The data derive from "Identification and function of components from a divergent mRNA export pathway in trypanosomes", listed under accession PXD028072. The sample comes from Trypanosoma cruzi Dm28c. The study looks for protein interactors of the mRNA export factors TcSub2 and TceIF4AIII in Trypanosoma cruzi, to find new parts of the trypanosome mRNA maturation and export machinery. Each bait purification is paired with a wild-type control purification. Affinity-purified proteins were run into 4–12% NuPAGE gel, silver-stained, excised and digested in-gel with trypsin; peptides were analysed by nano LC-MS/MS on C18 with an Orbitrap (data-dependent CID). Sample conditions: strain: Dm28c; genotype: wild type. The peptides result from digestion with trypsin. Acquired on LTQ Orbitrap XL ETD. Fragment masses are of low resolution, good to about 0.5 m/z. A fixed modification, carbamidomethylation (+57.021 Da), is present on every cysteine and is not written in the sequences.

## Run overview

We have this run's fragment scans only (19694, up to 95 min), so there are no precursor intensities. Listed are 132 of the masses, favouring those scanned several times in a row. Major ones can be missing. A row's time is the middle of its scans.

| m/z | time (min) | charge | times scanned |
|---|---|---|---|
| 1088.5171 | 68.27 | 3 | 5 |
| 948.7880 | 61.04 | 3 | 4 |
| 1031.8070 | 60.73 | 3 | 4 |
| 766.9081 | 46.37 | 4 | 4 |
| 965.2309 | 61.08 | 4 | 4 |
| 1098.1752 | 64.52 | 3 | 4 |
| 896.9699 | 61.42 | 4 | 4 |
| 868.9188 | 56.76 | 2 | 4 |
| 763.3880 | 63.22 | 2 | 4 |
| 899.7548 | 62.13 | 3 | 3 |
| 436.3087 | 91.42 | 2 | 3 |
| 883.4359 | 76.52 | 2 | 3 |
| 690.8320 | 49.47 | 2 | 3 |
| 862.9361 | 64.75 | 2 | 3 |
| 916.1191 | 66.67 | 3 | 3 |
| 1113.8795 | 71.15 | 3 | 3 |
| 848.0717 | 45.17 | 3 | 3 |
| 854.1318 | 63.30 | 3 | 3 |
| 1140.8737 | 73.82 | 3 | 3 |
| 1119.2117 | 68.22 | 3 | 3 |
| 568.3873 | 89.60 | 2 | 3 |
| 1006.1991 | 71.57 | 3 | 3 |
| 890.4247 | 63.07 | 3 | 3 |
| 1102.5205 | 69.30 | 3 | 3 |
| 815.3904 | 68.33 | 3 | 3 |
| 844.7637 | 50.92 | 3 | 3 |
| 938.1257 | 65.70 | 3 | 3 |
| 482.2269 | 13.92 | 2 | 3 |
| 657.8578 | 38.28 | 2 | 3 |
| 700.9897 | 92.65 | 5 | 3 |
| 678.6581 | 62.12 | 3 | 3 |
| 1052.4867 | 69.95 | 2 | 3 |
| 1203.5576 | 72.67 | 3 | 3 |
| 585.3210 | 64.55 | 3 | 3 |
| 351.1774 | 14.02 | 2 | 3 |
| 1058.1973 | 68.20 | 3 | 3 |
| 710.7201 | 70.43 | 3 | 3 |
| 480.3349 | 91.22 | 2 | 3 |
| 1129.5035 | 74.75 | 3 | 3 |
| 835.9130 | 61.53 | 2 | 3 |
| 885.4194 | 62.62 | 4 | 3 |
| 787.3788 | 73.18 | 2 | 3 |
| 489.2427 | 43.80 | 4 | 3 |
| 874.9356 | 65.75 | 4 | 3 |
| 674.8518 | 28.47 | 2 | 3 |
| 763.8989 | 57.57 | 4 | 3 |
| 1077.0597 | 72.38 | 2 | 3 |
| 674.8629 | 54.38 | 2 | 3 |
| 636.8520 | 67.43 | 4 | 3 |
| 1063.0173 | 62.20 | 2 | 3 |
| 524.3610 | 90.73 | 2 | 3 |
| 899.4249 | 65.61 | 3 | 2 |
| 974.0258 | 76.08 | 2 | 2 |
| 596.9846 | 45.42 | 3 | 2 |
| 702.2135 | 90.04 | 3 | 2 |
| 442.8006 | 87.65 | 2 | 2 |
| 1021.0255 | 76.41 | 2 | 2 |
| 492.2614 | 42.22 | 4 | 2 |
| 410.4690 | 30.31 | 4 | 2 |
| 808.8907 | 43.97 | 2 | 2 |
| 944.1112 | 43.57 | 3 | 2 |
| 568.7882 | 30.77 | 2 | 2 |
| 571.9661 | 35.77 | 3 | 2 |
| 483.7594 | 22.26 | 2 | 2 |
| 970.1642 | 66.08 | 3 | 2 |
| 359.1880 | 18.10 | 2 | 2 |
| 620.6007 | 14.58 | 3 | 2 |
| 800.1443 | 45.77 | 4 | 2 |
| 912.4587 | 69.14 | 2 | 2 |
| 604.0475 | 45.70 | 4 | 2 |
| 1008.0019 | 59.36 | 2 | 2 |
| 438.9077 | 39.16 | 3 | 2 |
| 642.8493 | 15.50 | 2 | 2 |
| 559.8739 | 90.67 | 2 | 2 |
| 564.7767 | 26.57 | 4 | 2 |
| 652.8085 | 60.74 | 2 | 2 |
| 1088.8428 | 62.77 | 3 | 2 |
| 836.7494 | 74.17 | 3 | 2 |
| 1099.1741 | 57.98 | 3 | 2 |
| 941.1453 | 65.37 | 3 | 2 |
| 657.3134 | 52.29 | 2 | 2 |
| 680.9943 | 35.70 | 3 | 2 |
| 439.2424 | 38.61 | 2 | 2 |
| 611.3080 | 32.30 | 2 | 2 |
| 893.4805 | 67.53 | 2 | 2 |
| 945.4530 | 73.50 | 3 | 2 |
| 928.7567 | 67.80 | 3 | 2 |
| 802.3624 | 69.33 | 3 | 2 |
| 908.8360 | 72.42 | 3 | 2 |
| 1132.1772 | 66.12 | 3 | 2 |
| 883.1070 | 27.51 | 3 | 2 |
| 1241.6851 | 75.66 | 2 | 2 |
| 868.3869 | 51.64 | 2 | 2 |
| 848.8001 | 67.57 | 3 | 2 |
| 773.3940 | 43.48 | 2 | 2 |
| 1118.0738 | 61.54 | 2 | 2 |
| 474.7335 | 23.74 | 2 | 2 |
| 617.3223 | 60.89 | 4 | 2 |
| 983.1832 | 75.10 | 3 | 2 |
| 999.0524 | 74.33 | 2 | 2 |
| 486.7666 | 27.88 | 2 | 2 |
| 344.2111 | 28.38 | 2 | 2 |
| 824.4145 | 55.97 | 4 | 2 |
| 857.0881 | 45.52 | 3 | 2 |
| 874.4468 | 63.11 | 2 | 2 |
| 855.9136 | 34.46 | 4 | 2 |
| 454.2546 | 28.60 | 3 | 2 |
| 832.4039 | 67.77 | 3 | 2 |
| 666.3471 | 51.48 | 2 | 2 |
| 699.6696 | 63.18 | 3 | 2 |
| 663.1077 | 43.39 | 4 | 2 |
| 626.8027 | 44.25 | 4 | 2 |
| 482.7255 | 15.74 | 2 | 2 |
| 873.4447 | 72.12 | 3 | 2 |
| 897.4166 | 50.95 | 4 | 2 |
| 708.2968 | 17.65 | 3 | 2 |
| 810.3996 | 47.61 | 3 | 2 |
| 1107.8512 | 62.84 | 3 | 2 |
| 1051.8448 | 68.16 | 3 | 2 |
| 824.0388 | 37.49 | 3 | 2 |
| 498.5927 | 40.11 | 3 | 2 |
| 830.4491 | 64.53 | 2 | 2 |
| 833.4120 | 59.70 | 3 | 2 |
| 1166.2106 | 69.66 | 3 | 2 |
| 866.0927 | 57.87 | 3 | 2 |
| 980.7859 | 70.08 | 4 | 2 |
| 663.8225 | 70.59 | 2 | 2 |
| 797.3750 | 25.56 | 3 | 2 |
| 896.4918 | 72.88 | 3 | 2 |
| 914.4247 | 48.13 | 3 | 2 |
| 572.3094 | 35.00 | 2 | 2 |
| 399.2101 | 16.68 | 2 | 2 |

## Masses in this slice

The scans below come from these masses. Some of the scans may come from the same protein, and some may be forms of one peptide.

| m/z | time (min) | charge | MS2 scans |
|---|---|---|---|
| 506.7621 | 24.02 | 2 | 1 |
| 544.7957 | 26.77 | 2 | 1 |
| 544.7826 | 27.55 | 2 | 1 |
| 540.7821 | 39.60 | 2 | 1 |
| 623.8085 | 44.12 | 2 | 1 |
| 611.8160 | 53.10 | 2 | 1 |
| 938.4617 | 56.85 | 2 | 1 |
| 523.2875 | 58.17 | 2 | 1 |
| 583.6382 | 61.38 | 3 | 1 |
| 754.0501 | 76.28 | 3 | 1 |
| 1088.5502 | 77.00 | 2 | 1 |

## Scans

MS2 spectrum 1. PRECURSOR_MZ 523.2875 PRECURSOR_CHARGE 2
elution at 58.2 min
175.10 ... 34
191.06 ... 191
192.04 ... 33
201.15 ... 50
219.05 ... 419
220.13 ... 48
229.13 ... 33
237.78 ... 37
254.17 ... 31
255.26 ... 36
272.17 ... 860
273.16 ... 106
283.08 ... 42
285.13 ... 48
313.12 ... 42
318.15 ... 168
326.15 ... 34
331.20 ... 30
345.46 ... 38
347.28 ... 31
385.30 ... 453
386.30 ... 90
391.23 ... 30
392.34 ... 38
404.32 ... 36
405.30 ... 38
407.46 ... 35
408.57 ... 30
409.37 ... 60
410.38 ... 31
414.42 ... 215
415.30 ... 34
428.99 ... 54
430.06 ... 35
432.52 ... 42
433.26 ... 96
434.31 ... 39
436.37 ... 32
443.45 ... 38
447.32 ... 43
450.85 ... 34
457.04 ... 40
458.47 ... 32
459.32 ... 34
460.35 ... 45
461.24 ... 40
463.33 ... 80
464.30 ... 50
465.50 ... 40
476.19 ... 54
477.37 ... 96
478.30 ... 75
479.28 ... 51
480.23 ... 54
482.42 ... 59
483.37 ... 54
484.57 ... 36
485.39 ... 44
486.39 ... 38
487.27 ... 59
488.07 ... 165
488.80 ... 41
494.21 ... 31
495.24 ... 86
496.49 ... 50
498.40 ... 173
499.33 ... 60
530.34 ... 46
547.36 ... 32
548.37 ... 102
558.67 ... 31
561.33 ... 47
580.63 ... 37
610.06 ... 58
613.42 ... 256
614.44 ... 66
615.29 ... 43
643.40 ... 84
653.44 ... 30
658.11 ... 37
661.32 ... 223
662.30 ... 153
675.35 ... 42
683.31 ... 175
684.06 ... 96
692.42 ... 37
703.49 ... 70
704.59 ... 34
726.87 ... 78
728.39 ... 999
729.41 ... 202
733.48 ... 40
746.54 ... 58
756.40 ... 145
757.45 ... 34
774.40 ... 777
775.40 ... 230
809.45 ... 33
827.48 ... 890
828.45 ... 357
Candidate sequences:
1. AFVDDLIPR 99%
Assignments: 175.10 y_1, 191.06 a_2, 201.15 b_2-H2O, 219.05 b_2, 254.17 y_2-H2O, 272.17 y_2, 318.15 b_3, 385.30 y_3, 386.30 y_3 13C, 414.42 y_7++, 433.26 b_4, 434.31 b_4 13C, 488.07 y_8++, 498.40 y_4, 499.33 y_4 13C, 548.37 b_5, 613.42 y_5, 614.44 y_5 13C, 643.40 b_6-H2O, 661.32 b_6, 728.39 y_6, 729.41 y_6 13C, 756.40 b_7-H2O, 757.45 b_7-H2O 13C, 774.40 b_7, 775.40 b_7 13C, 809.45 y_7-H2O, 827.48 y_7, 828.45 y_7 13C

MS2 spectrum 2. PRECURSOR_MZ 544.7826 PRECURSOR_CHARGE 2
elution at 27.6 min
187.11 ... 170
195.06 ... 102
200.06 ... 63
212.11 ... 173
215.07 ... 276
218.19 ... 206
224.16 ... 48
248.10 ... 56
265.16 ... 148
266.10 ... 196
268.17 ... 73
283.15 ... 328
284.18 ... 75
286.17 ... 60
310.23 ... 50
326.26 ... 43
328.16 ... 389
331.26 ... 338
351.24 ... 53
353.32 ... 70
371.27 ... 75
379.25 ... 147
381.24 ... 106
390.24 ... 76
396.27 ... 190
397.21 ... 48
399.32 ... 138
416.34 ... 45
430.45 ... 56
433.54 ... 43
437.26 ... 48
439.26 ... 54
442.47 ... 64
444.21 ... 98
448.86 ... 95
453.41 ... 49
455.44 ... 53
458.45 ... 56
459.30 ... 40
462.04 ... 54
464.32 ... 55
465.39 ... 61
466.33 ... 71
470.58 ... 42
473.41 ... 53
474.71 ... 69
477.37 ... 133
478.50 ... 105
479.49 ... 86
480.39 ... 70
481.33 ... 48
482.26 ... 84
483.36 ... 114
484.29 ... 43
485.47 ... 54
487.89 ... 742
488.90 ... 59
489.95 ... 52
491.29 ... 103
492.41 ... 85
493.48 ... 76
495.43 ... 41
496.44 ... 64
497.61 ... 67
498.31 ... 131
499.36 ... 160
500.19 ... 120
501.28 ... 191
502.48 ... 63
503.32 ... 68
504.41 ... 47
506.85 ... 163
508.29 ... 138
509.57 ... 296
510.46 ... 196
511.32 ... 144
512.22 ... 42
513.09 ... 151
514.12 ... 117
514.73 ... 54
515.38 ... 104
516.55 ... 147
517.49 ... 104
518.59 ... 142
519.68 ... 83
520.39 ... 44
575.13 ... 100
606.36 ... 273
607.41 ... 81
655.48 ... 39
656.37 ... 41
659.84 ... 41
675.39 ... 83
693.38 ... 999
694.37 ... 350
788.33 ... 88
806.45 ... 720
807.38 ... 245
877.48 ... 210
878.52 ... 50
Candidate sequences:
1. NPALSESTAAK 99%
Assignments: 195.06 b_2-NH3, 212.11 b_2, 218.19 y_2, 265.16 b_3-H2O, 266.10 b_3-NH3, 283.15 b_3, 379.25 b_4-NH3, 390.24 y_4, 396.27 b_4, 397.21 b_4 13C, 466.33 b_5-NH3, 477.37 y_5, 483.36 b_5, 484.29 b_5 13C, 487.89 y_10++, 606.36 y_6, 607.41 y_6 13C, 675.39 y_7-H2O, 693.38 y_7, 694.37 y_7 13C, 806.45 y_8, 807.38 y_8 13C, 877.48 y_9, 878.52 y_9 13C

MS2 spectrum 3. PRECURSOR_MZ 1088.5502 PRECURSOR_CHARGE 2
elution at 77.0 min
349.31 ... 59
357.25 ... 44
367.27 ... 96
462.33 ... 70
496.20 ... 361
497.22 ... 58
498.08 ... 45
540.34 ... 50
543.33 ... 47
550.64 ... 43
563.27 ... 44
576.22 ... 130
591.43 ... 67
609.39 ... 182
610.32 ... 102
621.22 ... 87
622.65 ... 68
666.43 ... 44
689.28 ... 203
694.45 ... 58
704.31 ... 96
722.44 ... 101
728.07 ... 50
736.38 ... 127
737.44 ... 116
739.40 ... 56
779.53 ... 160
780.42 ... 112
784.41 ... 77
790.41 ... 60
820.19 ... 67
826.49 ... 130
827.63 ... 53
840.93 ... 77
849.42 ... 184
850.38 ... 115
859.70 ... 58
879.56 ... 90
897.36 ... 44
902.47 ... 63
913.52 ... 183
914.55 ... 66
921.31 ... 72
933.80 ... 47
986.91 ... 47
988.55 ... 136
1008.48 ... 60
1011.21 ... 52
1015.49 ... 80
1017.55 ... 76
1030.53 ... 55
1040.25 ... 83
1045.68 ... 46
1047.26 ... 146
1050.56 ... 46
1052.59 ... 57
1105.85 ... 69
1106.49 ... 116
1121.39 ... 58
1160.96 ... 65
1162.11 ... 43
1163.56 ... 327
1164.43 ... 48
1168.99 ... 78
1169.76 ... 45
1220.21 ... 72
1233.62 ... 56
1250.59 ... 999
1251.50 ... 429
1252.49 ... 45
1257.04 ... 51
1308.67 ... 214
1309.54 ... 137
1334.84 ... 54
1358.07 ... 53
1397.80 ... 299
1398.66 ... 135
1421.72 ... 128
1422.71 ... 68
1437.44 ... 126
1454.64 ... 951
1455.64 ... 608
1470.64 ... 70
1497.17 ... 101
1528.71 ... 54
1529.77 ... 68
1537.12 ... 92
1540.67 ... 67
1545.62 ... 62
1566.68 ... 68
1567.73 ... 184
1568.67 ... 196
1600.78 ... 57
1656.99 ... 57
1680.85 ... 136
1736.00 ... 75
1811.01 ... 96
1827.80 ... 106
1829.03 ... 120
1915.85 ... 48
Candidate sequences:
1. (pyro)-QALAELLGFSSYSHLNLSDK 99%
Assignments: 367.27 b_4, 462.33 y_4, 496.20 b_5, 497.22 b_5 13C, 576.22 y_5, 591.43 b_6-H2O, 609.39 b_6, 689.28 y_6, 694.45 a_7, 704.31 b_7-H2O, 722.44 b_7, 779.53 b_8, 784.41 y_14++, 826.49 y_7, 827.63 y_7 13C, 840.93 y_15++, 913.52 y_8, 914.55 y_8 13C, 988.55 y_18-H2O++, 1015.49 b_19++, 1163.56 y_10, 1164.43 y_10 13C, 1233.62 y_11-NH3, 1250.59 y_11, 1251.50 y_11 13C, 1397.80 y_12, 1398.66 y_12 13C, 1454.64 y_13, 1455.64 y_13 13C, 1470.64 b_14-NH3, 1567.73 y_14, 1568.67 y_14 13C, 1600.78 b_15, 1680.85 y_15, 1827.80 b_17

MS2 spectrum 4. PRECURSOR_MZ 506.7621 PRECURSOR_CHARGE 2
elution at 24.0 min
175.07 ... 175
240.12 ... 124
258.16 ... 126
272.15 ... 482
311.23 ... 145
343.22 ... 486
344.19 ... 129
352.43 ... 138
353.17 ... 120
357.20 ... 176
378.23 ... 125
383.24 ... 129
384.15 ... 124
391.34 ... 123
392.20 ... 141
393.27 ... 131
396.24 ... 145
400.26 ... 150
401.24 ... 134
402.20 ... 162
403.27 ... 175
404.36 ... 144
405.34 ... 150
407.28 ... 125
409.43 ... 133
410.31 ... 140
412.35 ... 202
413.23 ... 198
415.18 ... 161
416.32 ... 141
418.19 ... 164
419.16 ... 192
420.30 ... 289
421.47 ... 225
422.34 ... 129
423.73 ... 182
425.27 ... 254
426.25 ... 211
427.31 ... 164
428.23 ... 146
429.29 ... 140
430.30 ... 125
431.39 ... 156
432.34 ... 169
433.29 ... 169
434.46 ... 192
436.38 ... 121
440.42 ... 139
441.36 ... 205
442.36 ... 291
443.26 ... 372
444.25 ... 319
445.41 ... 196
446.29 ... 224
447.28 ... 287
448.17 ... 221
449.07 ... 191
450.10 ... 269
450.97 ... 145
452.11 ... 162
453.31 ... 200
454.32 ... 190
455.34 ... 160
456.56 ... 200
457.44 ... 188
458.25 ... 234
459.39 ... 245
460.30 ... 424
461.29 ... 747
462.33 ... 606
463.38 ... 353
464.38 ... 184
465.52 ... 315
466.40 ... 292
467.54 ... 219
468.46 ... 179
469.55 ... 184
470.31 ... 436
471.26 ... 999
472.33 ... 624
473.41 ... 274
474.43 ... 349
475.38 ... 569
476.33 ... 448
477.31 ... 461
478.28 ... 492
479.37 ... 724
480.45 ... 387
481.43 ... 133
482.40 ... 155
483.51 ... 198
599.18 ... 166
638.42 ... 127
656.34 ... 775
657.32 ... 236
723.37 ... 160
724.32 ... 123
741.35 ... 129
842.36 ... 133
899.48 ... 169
Candidate sequences:
1. LGGEGQQAPR 99%
Assignments: 175.07 y_1, 272.15 y_2, 343.22 y_3, 357.20 b_4, 396.24 b_5-H2O, 471.26 y_4, 599.18 y_5, 656.34 y_6, 657.32 y_6 13C, 723.37 b_8-H2O, 741.35 b_8, 842.36 y_8, 899.48 y_9

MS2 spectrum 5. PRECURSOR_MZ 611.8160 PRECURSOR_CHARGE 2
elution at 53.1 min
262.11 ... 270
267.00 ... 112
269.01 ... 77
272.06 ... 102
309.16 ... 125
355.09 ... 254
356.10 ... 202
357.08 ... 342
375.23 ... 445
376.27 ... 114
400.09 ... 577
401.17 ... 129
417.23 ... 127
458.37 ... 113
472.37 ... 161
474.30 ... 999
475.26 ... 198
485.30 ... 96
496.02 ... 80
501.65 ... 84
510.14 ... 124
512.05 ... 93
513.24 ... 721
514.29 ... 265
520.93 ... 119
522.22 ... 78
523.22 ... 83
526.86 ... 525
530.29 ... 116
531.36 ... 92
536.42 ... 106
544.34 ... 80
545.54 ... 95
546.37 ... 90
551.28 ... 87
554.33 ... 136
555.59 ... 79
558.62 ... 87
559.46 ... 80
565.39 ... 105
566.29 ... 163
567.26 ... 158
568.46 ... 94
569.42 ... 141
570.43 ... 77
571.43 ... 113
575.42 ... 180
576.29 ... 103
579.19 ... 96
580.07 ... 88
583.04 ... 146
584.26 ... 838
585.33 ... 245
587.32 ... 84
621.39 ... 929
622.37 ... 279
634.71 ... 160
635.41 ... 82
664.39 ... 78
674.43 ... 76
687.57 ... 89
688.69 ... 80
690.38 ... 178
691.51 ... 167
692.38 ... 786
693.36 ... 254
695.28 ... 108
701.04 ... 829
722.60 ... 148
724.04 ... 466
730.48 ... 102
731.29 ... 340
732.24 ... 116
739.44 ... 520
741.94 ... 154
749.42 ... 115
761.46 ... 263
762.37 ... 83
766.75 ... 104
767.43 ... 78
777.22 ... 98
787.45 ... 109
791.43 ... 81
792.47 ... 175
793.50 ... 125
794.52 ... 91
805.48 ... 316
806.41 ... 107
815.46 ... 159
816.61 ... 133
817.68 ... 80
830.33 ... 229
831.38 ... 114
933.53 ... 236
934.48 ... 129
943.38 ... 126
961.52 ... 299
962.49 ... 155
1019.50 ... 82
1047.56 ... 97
Candidate sequences:
1. ECQLAFVISR 99%
Assignments: 262.11 y_2 or a_2, 272.06 b_2-H2O, 375.23 y_3, 376.27 y_3 13C, 400.09 b_3-H2O, 474.30 y_4, 475.26 y_4 13C, 513.24 b_4-H2O, 514.29 b_4-H2O 13C, 584.26 b_5-H2O, 585.33 b_5-H2O 13C, 621.39 y_5, 622.37 y_5 13C, 674.43 y_6-H2O, 692.38 y_6, 693.36 y_6 13C, 731.29 b_6-H2O, 732.24 b_6-H2O 13C, 749.42 b_6, 787.45 y_7-H2O, 805.48 y_7, 806.41 y_7 13C, 830.33 b_7-H2O, 933.53 y_8, 934.48 y_8 13C, 961.52 b_8, 962.49 b_8 13C

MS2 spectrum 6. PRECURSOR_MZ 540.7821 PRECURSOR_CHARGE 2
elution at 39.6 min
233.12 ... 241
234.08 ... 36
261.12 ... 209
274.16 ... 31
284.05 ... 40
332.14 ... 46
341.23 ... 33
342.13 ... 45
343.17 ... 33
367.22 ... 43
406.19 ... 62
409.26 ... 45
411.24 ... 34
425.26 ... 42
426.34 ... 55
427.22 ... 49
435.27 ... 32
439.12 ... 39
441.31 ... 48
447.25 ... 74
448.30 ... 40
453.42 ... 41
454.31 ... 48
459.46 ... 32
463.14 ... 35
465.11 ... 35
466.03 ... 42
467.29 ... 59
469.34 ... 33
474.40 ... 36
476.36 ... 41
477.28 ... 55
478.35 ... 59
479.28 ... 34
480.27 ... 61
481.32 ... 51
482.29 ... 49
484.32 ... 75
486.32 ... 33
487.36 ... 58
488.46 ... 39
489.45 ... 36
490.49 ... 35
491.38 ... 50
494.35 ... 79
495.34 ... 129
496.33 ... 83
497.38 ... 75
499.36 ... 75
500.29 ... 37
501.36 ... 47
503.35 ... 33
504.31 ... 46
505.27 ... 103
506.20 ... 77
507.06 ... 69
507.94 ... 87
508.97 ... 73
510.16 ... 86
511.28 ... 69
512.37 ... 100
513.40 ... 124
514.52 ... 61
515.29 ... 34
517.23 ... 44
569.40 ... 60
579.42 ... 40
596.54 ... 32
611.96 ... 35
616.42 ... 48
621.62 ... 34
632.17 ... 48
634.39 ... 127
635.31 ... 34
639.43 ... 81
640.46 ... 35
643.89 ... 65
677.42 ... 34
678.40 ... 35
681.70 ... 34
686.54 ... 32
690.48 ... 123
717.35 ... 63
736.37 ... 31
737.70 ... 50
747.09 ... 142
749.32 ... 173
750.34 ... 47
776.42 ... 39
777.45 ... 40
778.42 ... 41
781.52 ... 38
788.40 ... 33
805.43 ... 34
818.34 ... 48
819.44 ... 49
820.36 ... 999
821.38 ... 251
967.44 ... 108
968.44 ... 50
Candidate sequences:
1. IFADVETASK 99%
Assignments: 233.12 a_2, 261.12 b_2, 332.14 b_3, 406.19 y_4, 447.25 b_4, 517.23 y_5-H2O, 634.39 y_6, 635.31 y_6 13C, 749.32 y_7, 750.34 y_7 13C, 776.42 b_7, 820.36 y_8, 821.38 y_8 13C, 967.44 y_9, 968.44 y_9 13C

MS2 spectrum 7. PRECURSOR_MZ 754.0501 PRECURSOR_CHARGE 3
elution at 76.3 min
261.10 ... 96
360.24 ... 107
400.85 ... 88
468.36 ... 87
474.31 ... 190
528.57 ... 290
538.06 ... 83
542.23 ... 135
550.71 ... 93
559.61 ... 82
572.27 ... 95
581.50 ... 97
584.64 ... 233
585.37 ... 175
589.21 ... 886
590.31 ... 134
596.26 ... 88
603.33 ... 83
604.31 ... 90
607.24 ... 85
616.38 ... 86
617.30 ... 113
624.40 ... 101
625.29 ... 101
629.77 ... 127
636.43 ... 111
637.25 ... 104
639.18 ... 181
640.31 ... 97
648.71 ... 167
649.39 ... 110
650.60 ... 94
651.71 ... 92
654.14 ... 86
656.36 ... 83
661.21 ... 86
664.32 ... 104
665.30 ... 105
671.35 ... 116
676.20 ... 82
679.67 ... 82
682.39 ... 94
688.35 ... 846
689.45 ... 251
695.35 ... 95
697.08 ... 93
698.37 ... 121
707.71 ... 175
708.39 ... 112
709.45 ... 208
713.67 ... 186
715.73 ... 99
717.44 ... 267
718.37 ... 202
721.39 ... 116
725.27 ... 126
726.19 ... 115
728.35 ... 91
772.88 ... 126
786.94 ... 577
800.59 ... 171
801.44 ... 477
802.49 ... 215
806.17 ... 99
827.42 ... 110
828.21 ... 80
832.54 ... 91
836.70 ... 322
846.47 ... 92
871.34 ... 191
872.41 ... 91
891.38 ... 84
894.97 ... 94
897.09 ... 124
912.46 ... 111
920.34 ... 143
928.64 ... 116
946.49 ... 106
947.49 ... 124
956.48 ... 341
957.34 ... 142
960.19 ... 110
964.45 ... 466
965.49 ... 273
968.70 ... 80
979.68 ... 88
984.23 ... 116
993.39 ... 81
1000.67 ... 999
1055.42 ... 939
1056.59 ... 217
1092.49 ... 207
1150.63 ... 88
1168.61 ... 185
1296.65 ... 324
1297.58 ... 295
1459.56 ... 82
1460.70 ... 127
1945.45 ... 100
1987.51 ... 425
Candidate sequences: not identified

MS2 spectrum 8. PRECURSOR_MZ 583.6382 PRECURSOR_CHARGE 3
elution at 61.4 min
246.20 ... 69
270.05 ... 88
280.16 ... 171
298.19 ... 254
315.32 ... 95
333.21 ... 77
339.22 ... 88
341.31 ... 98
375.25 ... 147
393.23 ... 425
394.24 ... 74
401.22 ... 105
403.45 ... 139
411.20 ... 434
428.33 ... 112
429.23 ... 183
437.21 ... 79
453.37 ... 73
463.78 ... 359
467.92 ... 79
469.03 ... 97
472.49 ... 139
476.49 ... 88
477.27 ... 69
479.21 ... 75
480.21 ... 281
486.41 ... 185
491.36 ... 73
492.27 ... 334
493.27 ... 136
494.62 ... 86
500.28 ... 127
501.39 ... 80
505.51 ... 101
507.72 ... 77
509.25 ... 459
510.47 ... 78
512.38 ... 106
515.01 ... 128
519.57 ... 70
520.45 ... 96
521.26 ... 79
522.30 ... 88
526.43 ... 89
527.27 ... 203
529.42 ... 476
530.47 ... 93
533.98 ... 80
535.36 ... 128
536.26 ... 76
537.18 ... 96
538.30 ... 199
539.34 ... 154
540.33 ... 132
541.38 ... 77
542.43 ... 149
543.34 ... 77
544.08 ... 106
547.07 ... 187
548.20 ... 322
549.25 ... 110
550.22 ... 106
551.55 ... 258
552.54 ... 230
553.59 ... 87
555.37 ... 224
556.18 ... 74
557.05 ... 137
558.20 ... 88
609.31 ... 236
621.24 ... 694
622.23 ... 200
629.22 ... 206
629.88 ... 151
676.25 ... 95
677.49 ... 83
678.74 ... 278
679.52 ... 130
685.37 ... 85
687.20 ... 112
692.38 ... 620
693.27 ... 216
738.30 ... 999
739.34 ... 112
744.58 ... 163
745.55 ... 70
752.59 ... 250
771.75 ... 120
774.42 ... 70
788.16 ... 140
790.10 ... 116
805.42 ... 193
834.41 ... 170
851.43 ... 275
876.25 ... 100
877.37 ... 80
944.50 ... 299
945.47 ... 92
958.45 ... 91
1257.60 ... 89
Against scan 5, this peptide measures about 526.28 Da heavier. Recurring here: that scan's y_3, y_5, y_6 and y_7.
Candidate sequences:
1. DVSPKECQLAFVISR 80%
2. none of these 20%
Assignments: 375.25 y_3, 403.45 y_7++, 463.78 b_8-H2O++, 509.25 b_5-H2O, 527.27 b_5, 529.42 b_9++, 621.24 y_5, 622.23 y_5 13C, 692.38 y_6, 693.27 y_6 13C, 744.58 b_13++, 788.16 b_14++, 805.42 y_7, 944.50 b_8, 945.47 b_8 13C

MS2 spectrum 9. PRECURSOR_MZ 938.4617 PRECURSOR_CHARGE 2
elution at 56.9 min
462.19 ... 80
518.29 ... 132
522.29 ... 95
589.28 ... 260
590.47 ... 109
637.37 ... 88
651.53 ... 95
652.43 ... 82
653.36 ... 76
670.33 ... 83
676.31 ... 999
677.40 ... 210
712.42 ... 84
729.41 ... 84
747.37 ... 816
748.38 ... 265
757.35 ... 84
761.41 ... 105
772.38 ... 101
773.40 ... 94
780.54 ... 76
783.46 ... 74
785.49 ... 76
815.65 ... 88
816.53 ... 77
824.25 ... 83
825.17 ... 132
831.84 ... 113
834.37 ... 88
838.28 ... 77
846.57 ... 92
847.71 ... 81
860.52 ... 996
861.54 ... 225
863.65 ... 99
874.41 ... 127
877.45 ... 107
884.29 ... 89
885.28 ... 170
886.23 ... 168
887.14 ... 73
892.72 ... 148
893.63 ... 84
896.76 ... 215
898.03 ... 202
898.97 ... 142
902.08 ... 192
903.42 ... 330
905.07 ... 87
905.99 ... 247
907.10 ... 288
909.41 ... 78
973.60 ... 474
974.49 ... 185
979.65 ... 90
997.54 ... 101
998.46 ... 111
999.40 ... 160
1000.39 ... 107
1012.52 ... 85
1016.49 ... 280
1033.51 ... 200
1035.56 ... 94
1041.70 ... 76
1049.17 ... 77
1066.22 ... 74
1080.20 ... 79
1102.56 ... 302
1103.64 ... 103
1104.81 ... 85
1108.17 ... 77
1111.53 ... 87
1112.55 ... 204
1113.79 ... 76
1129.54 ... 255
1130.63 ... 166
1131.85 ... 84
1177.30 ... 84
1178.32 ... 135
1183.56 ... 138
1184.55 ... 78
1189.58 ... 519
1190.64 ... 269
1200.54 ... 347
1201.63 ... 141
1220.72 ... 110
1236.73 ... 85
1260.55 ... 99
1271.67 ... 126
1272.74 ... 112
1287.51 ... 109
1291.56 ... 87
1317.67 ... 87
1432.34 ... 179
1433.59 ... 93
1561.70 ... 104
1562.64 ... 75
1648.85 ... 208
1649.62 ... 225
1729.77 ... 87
Candidate sequences:
1. NISEDQSEILASAEELK 99%
Assignments: 518.29 y_4, 589.28 y_5, 590.47 y_5 13C, 670.33 b_6-NH3, 676.31 y_6, 677.40 y_6 13C, 729.41 y_7-H2O, 747.37 y_7, 748.38 y_7 13C, 757.35 b_7-NH3, 860.52 y_8, 861.54 y_8 13C, 885.28 b_8-H2O, 903.42 b_8, 973.60 y_9, 974.49 y_9 13C, 998.46 b_9-H2O, 999.40 b_9-NH3, 1000.39 b_9-NH3 13C, 1016.49 b_9, 1102.56 y_10, 1103.64 y_10 13C, 1111.53 b_10-H2O, 1112.55 b_10-NH3, 1129.54 b_10, 1130.63 b_10 13C, 1183.56 b_11-NH3, 1184.55 b_11-NH3 13C, 1189.58 y_11, 1190.64 y_11 13C, 1200.54 b_11, 1201.63 b_11 13C, 1287.51 b_12, 1317.67 y_12, 1561.70 y_14, 1562.64 y_14 13C, 1648.85 y_15, 1729.77 b_16

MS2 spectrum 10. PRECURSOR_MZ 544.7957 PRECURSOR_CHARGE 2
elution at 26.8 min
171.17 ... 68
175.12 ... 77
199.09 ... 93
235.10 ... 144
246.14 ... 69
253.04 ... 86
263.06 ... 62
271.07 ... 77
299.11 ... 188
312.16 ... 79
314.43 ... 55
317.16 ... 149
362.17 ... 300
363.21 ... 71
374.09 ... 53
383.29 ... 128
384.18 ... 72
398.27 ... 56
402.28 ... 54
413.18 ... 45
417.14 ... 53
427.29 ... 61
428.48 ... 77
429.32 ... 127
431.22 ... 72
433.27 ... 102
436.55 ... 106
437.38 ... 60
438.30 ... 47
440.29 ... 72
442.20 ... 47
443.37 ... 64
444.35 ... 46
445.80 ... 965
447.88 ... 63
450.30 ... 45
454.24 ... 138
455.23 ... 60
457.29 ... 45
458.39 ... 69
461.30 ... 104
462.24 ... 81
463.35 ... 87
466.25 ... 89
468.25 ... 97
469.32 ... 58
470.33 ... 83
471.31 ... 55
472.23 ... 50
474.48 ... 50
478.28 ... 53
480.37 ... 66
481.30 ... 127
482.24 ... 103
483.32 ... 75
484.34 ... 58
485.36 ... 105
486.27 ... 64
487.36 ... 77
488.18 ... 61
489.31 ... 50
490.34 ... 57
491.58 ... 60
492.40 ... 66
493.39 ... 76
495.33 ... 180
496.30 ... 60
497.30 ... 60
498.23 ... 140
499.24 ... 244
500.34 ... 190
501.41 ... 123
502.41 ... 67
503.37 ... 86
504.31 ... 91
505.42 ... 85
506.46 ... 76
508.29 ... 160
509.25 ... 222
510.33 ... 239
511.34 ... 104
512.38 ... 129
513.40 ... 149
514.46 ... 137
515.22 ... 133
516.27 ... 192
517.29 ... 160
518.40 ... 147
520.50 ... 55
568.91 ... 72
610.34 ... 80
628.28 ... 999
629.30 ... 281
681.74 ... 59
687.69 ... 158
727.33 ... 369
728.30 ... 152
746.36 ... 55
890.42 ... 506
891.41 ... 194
Candidate sequences:
1. VVYVSSAAHR 99%
Assignments: 171.17 a_2, 175.12 y_1, 199.09 b_2, 312.16 y_2, 362.17 b_3, 363.21 b_3 13C, 383.29 y_3, 433.27 a_4, 445.80 y_8++, 454.24 y_4, 461.30 b_4, 495.33 y_9++, 610.34 y_6-H2O, 628.28 y_6, 629.30 y_6 13C, 727.33 y_7, 728.30 y_7 13C, 890.42 y_8, 891.41 y_8 13C

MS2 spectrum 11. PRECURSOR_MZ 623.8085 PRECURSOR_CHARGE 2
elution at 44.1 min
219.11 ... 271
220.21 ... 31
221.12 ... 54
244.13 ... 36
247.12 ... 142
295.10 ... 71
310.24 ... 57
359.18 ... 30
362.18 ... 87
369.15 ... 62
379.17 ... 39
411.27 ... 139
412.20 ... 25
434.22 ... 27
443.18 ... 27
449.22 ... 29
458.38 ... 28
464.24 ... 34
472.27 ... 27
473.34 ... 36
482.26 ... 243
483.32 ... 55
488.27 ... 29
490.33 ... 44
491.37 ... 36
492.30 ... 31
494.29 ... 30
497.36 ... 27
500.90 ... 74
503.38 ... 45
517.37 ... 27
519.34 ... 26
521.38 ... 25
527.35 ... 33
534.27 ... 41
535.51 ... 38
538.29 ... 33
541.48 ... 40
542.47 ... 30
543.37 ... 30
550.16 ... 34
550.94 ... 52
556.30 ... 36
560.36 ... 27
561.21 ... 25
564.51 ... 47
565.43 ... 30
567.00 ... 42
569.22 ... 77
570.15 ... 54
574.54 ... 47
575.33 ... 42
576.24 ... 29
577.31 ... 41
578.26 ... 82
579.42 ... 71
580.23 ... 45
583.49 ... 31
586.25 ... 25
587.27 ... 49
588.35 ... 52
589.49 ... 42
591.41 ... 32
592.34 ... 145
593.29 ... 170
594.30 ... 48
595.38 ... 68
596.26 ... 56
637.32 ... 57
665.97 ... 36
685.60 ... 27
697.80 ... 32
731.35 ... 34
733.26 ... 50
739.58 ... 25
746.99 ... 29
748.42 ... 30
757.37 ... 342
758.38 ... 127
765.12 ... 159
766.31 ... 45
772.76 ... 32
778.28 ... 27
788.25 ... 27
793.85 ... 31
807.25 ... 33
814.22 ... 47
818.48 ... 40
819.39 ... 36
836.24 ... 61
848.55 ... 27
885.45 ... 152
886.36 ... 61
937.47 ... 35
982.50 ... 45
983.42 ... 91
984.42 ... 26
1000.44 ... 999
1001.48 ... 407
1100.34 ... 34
Candidate sequences:
1. FVDQFQATYK 99%
Assignments: 219.11 a_2, 247.12 b_2, 310.24 y_2, 362.18 b_3, 411.27 y_3, 412.20 y_3 13C, 464.24 y_4-H2O, 472.27 b_4-H2O, 482.26 y_4, 483.32 y_4 13C, 592.34 y_5-H2O, 593.29 y_5-NH3, 594.30 y_5-NH3 13C, 637.32 b_5, 748.42 b_6-NH3, 757.37 y_6, 758.38 y_6 13C, 818.48 b_7-H2O, 885.45 y_7, 886.36 y_7 13C, 937.47 b_8, 982.50 y_8-H2O, 983.42 y_8-NH3, 984.42 y_8-NH3 13C, 1000.44 y_8, 1001.48 y_8 13C

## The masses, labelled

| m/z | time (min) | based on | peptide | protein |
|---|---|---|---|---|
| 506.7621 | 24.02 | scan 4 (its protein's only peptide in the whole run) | LGGEGQQAPR | Nucleoplasmin-like domain-containing protein (V5B8I1) (rests on one peptide) |
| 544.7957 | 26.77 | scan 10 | VVYVSSAAHR | Short-chain dehydrogenase (V5BJC7) |
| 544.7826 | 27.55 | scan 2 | NPALSESTAAK | Short-chain dehydrogenase (V5BJC7) |
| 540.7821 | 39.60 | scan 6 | IFADVETASK | Putative thimet oligopeptidase, putative,metallo-peptidase, clan MA(E), family M3 (V5AKY1) |
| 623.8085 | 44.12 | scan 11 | FVDQFQATYK | Short-chain dehydrogenase (V5BJC7) |
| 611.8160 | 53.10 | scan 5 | ECQLAFVISR | Short-chain dehydrogenase (V5BJC7) |
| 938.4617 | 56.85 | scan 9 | NISEDQSEILASAEELK | Putative thimet oligopeptidase, putative,metallo-peptidase, clan MA(E), family M3 (V5AKY1) |
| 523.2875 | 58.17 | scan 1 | AFVDDLIPR | Putative thimet oligopeptidase, putative,metallo-peptidase, clan MA(E), family M3 (V5AKY1) |
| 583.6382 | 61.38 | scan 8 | DVSPKECQLAFVISR (uncertain) | Short-chain dehydrogenase (V5BJC7), if the peptide is right |
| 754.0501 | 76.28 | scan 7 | not assigned | - |
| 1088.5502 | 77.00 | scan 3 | (pyro)-QALAELLGFSSYSHLNLSDK | Putative thimet oligopeptidase, putative,metallo-peptidase, clan MA(E), family M3 (V5AKY1) |

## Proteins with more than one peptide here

- Scans 1, 3, 6 and 9: 4 peptides of Putative thimet oligopeptidase, putative,metallo-peptidase, clan MA(E), family M3 (TCDM_11091, V5AKY1). These scans cover residues 7-16, 182-198, 265-284 and 294-302 of its 323 residues.
- Scans 2, 5, 10 and 11: 4 peptides of Short-chain dehydrogenase (TCDM_03388, V5BJC7). These scans cover residues 81-90, 130-140, 184-193 and 247-256 of its 442 residues. Scan 8 may belong here too.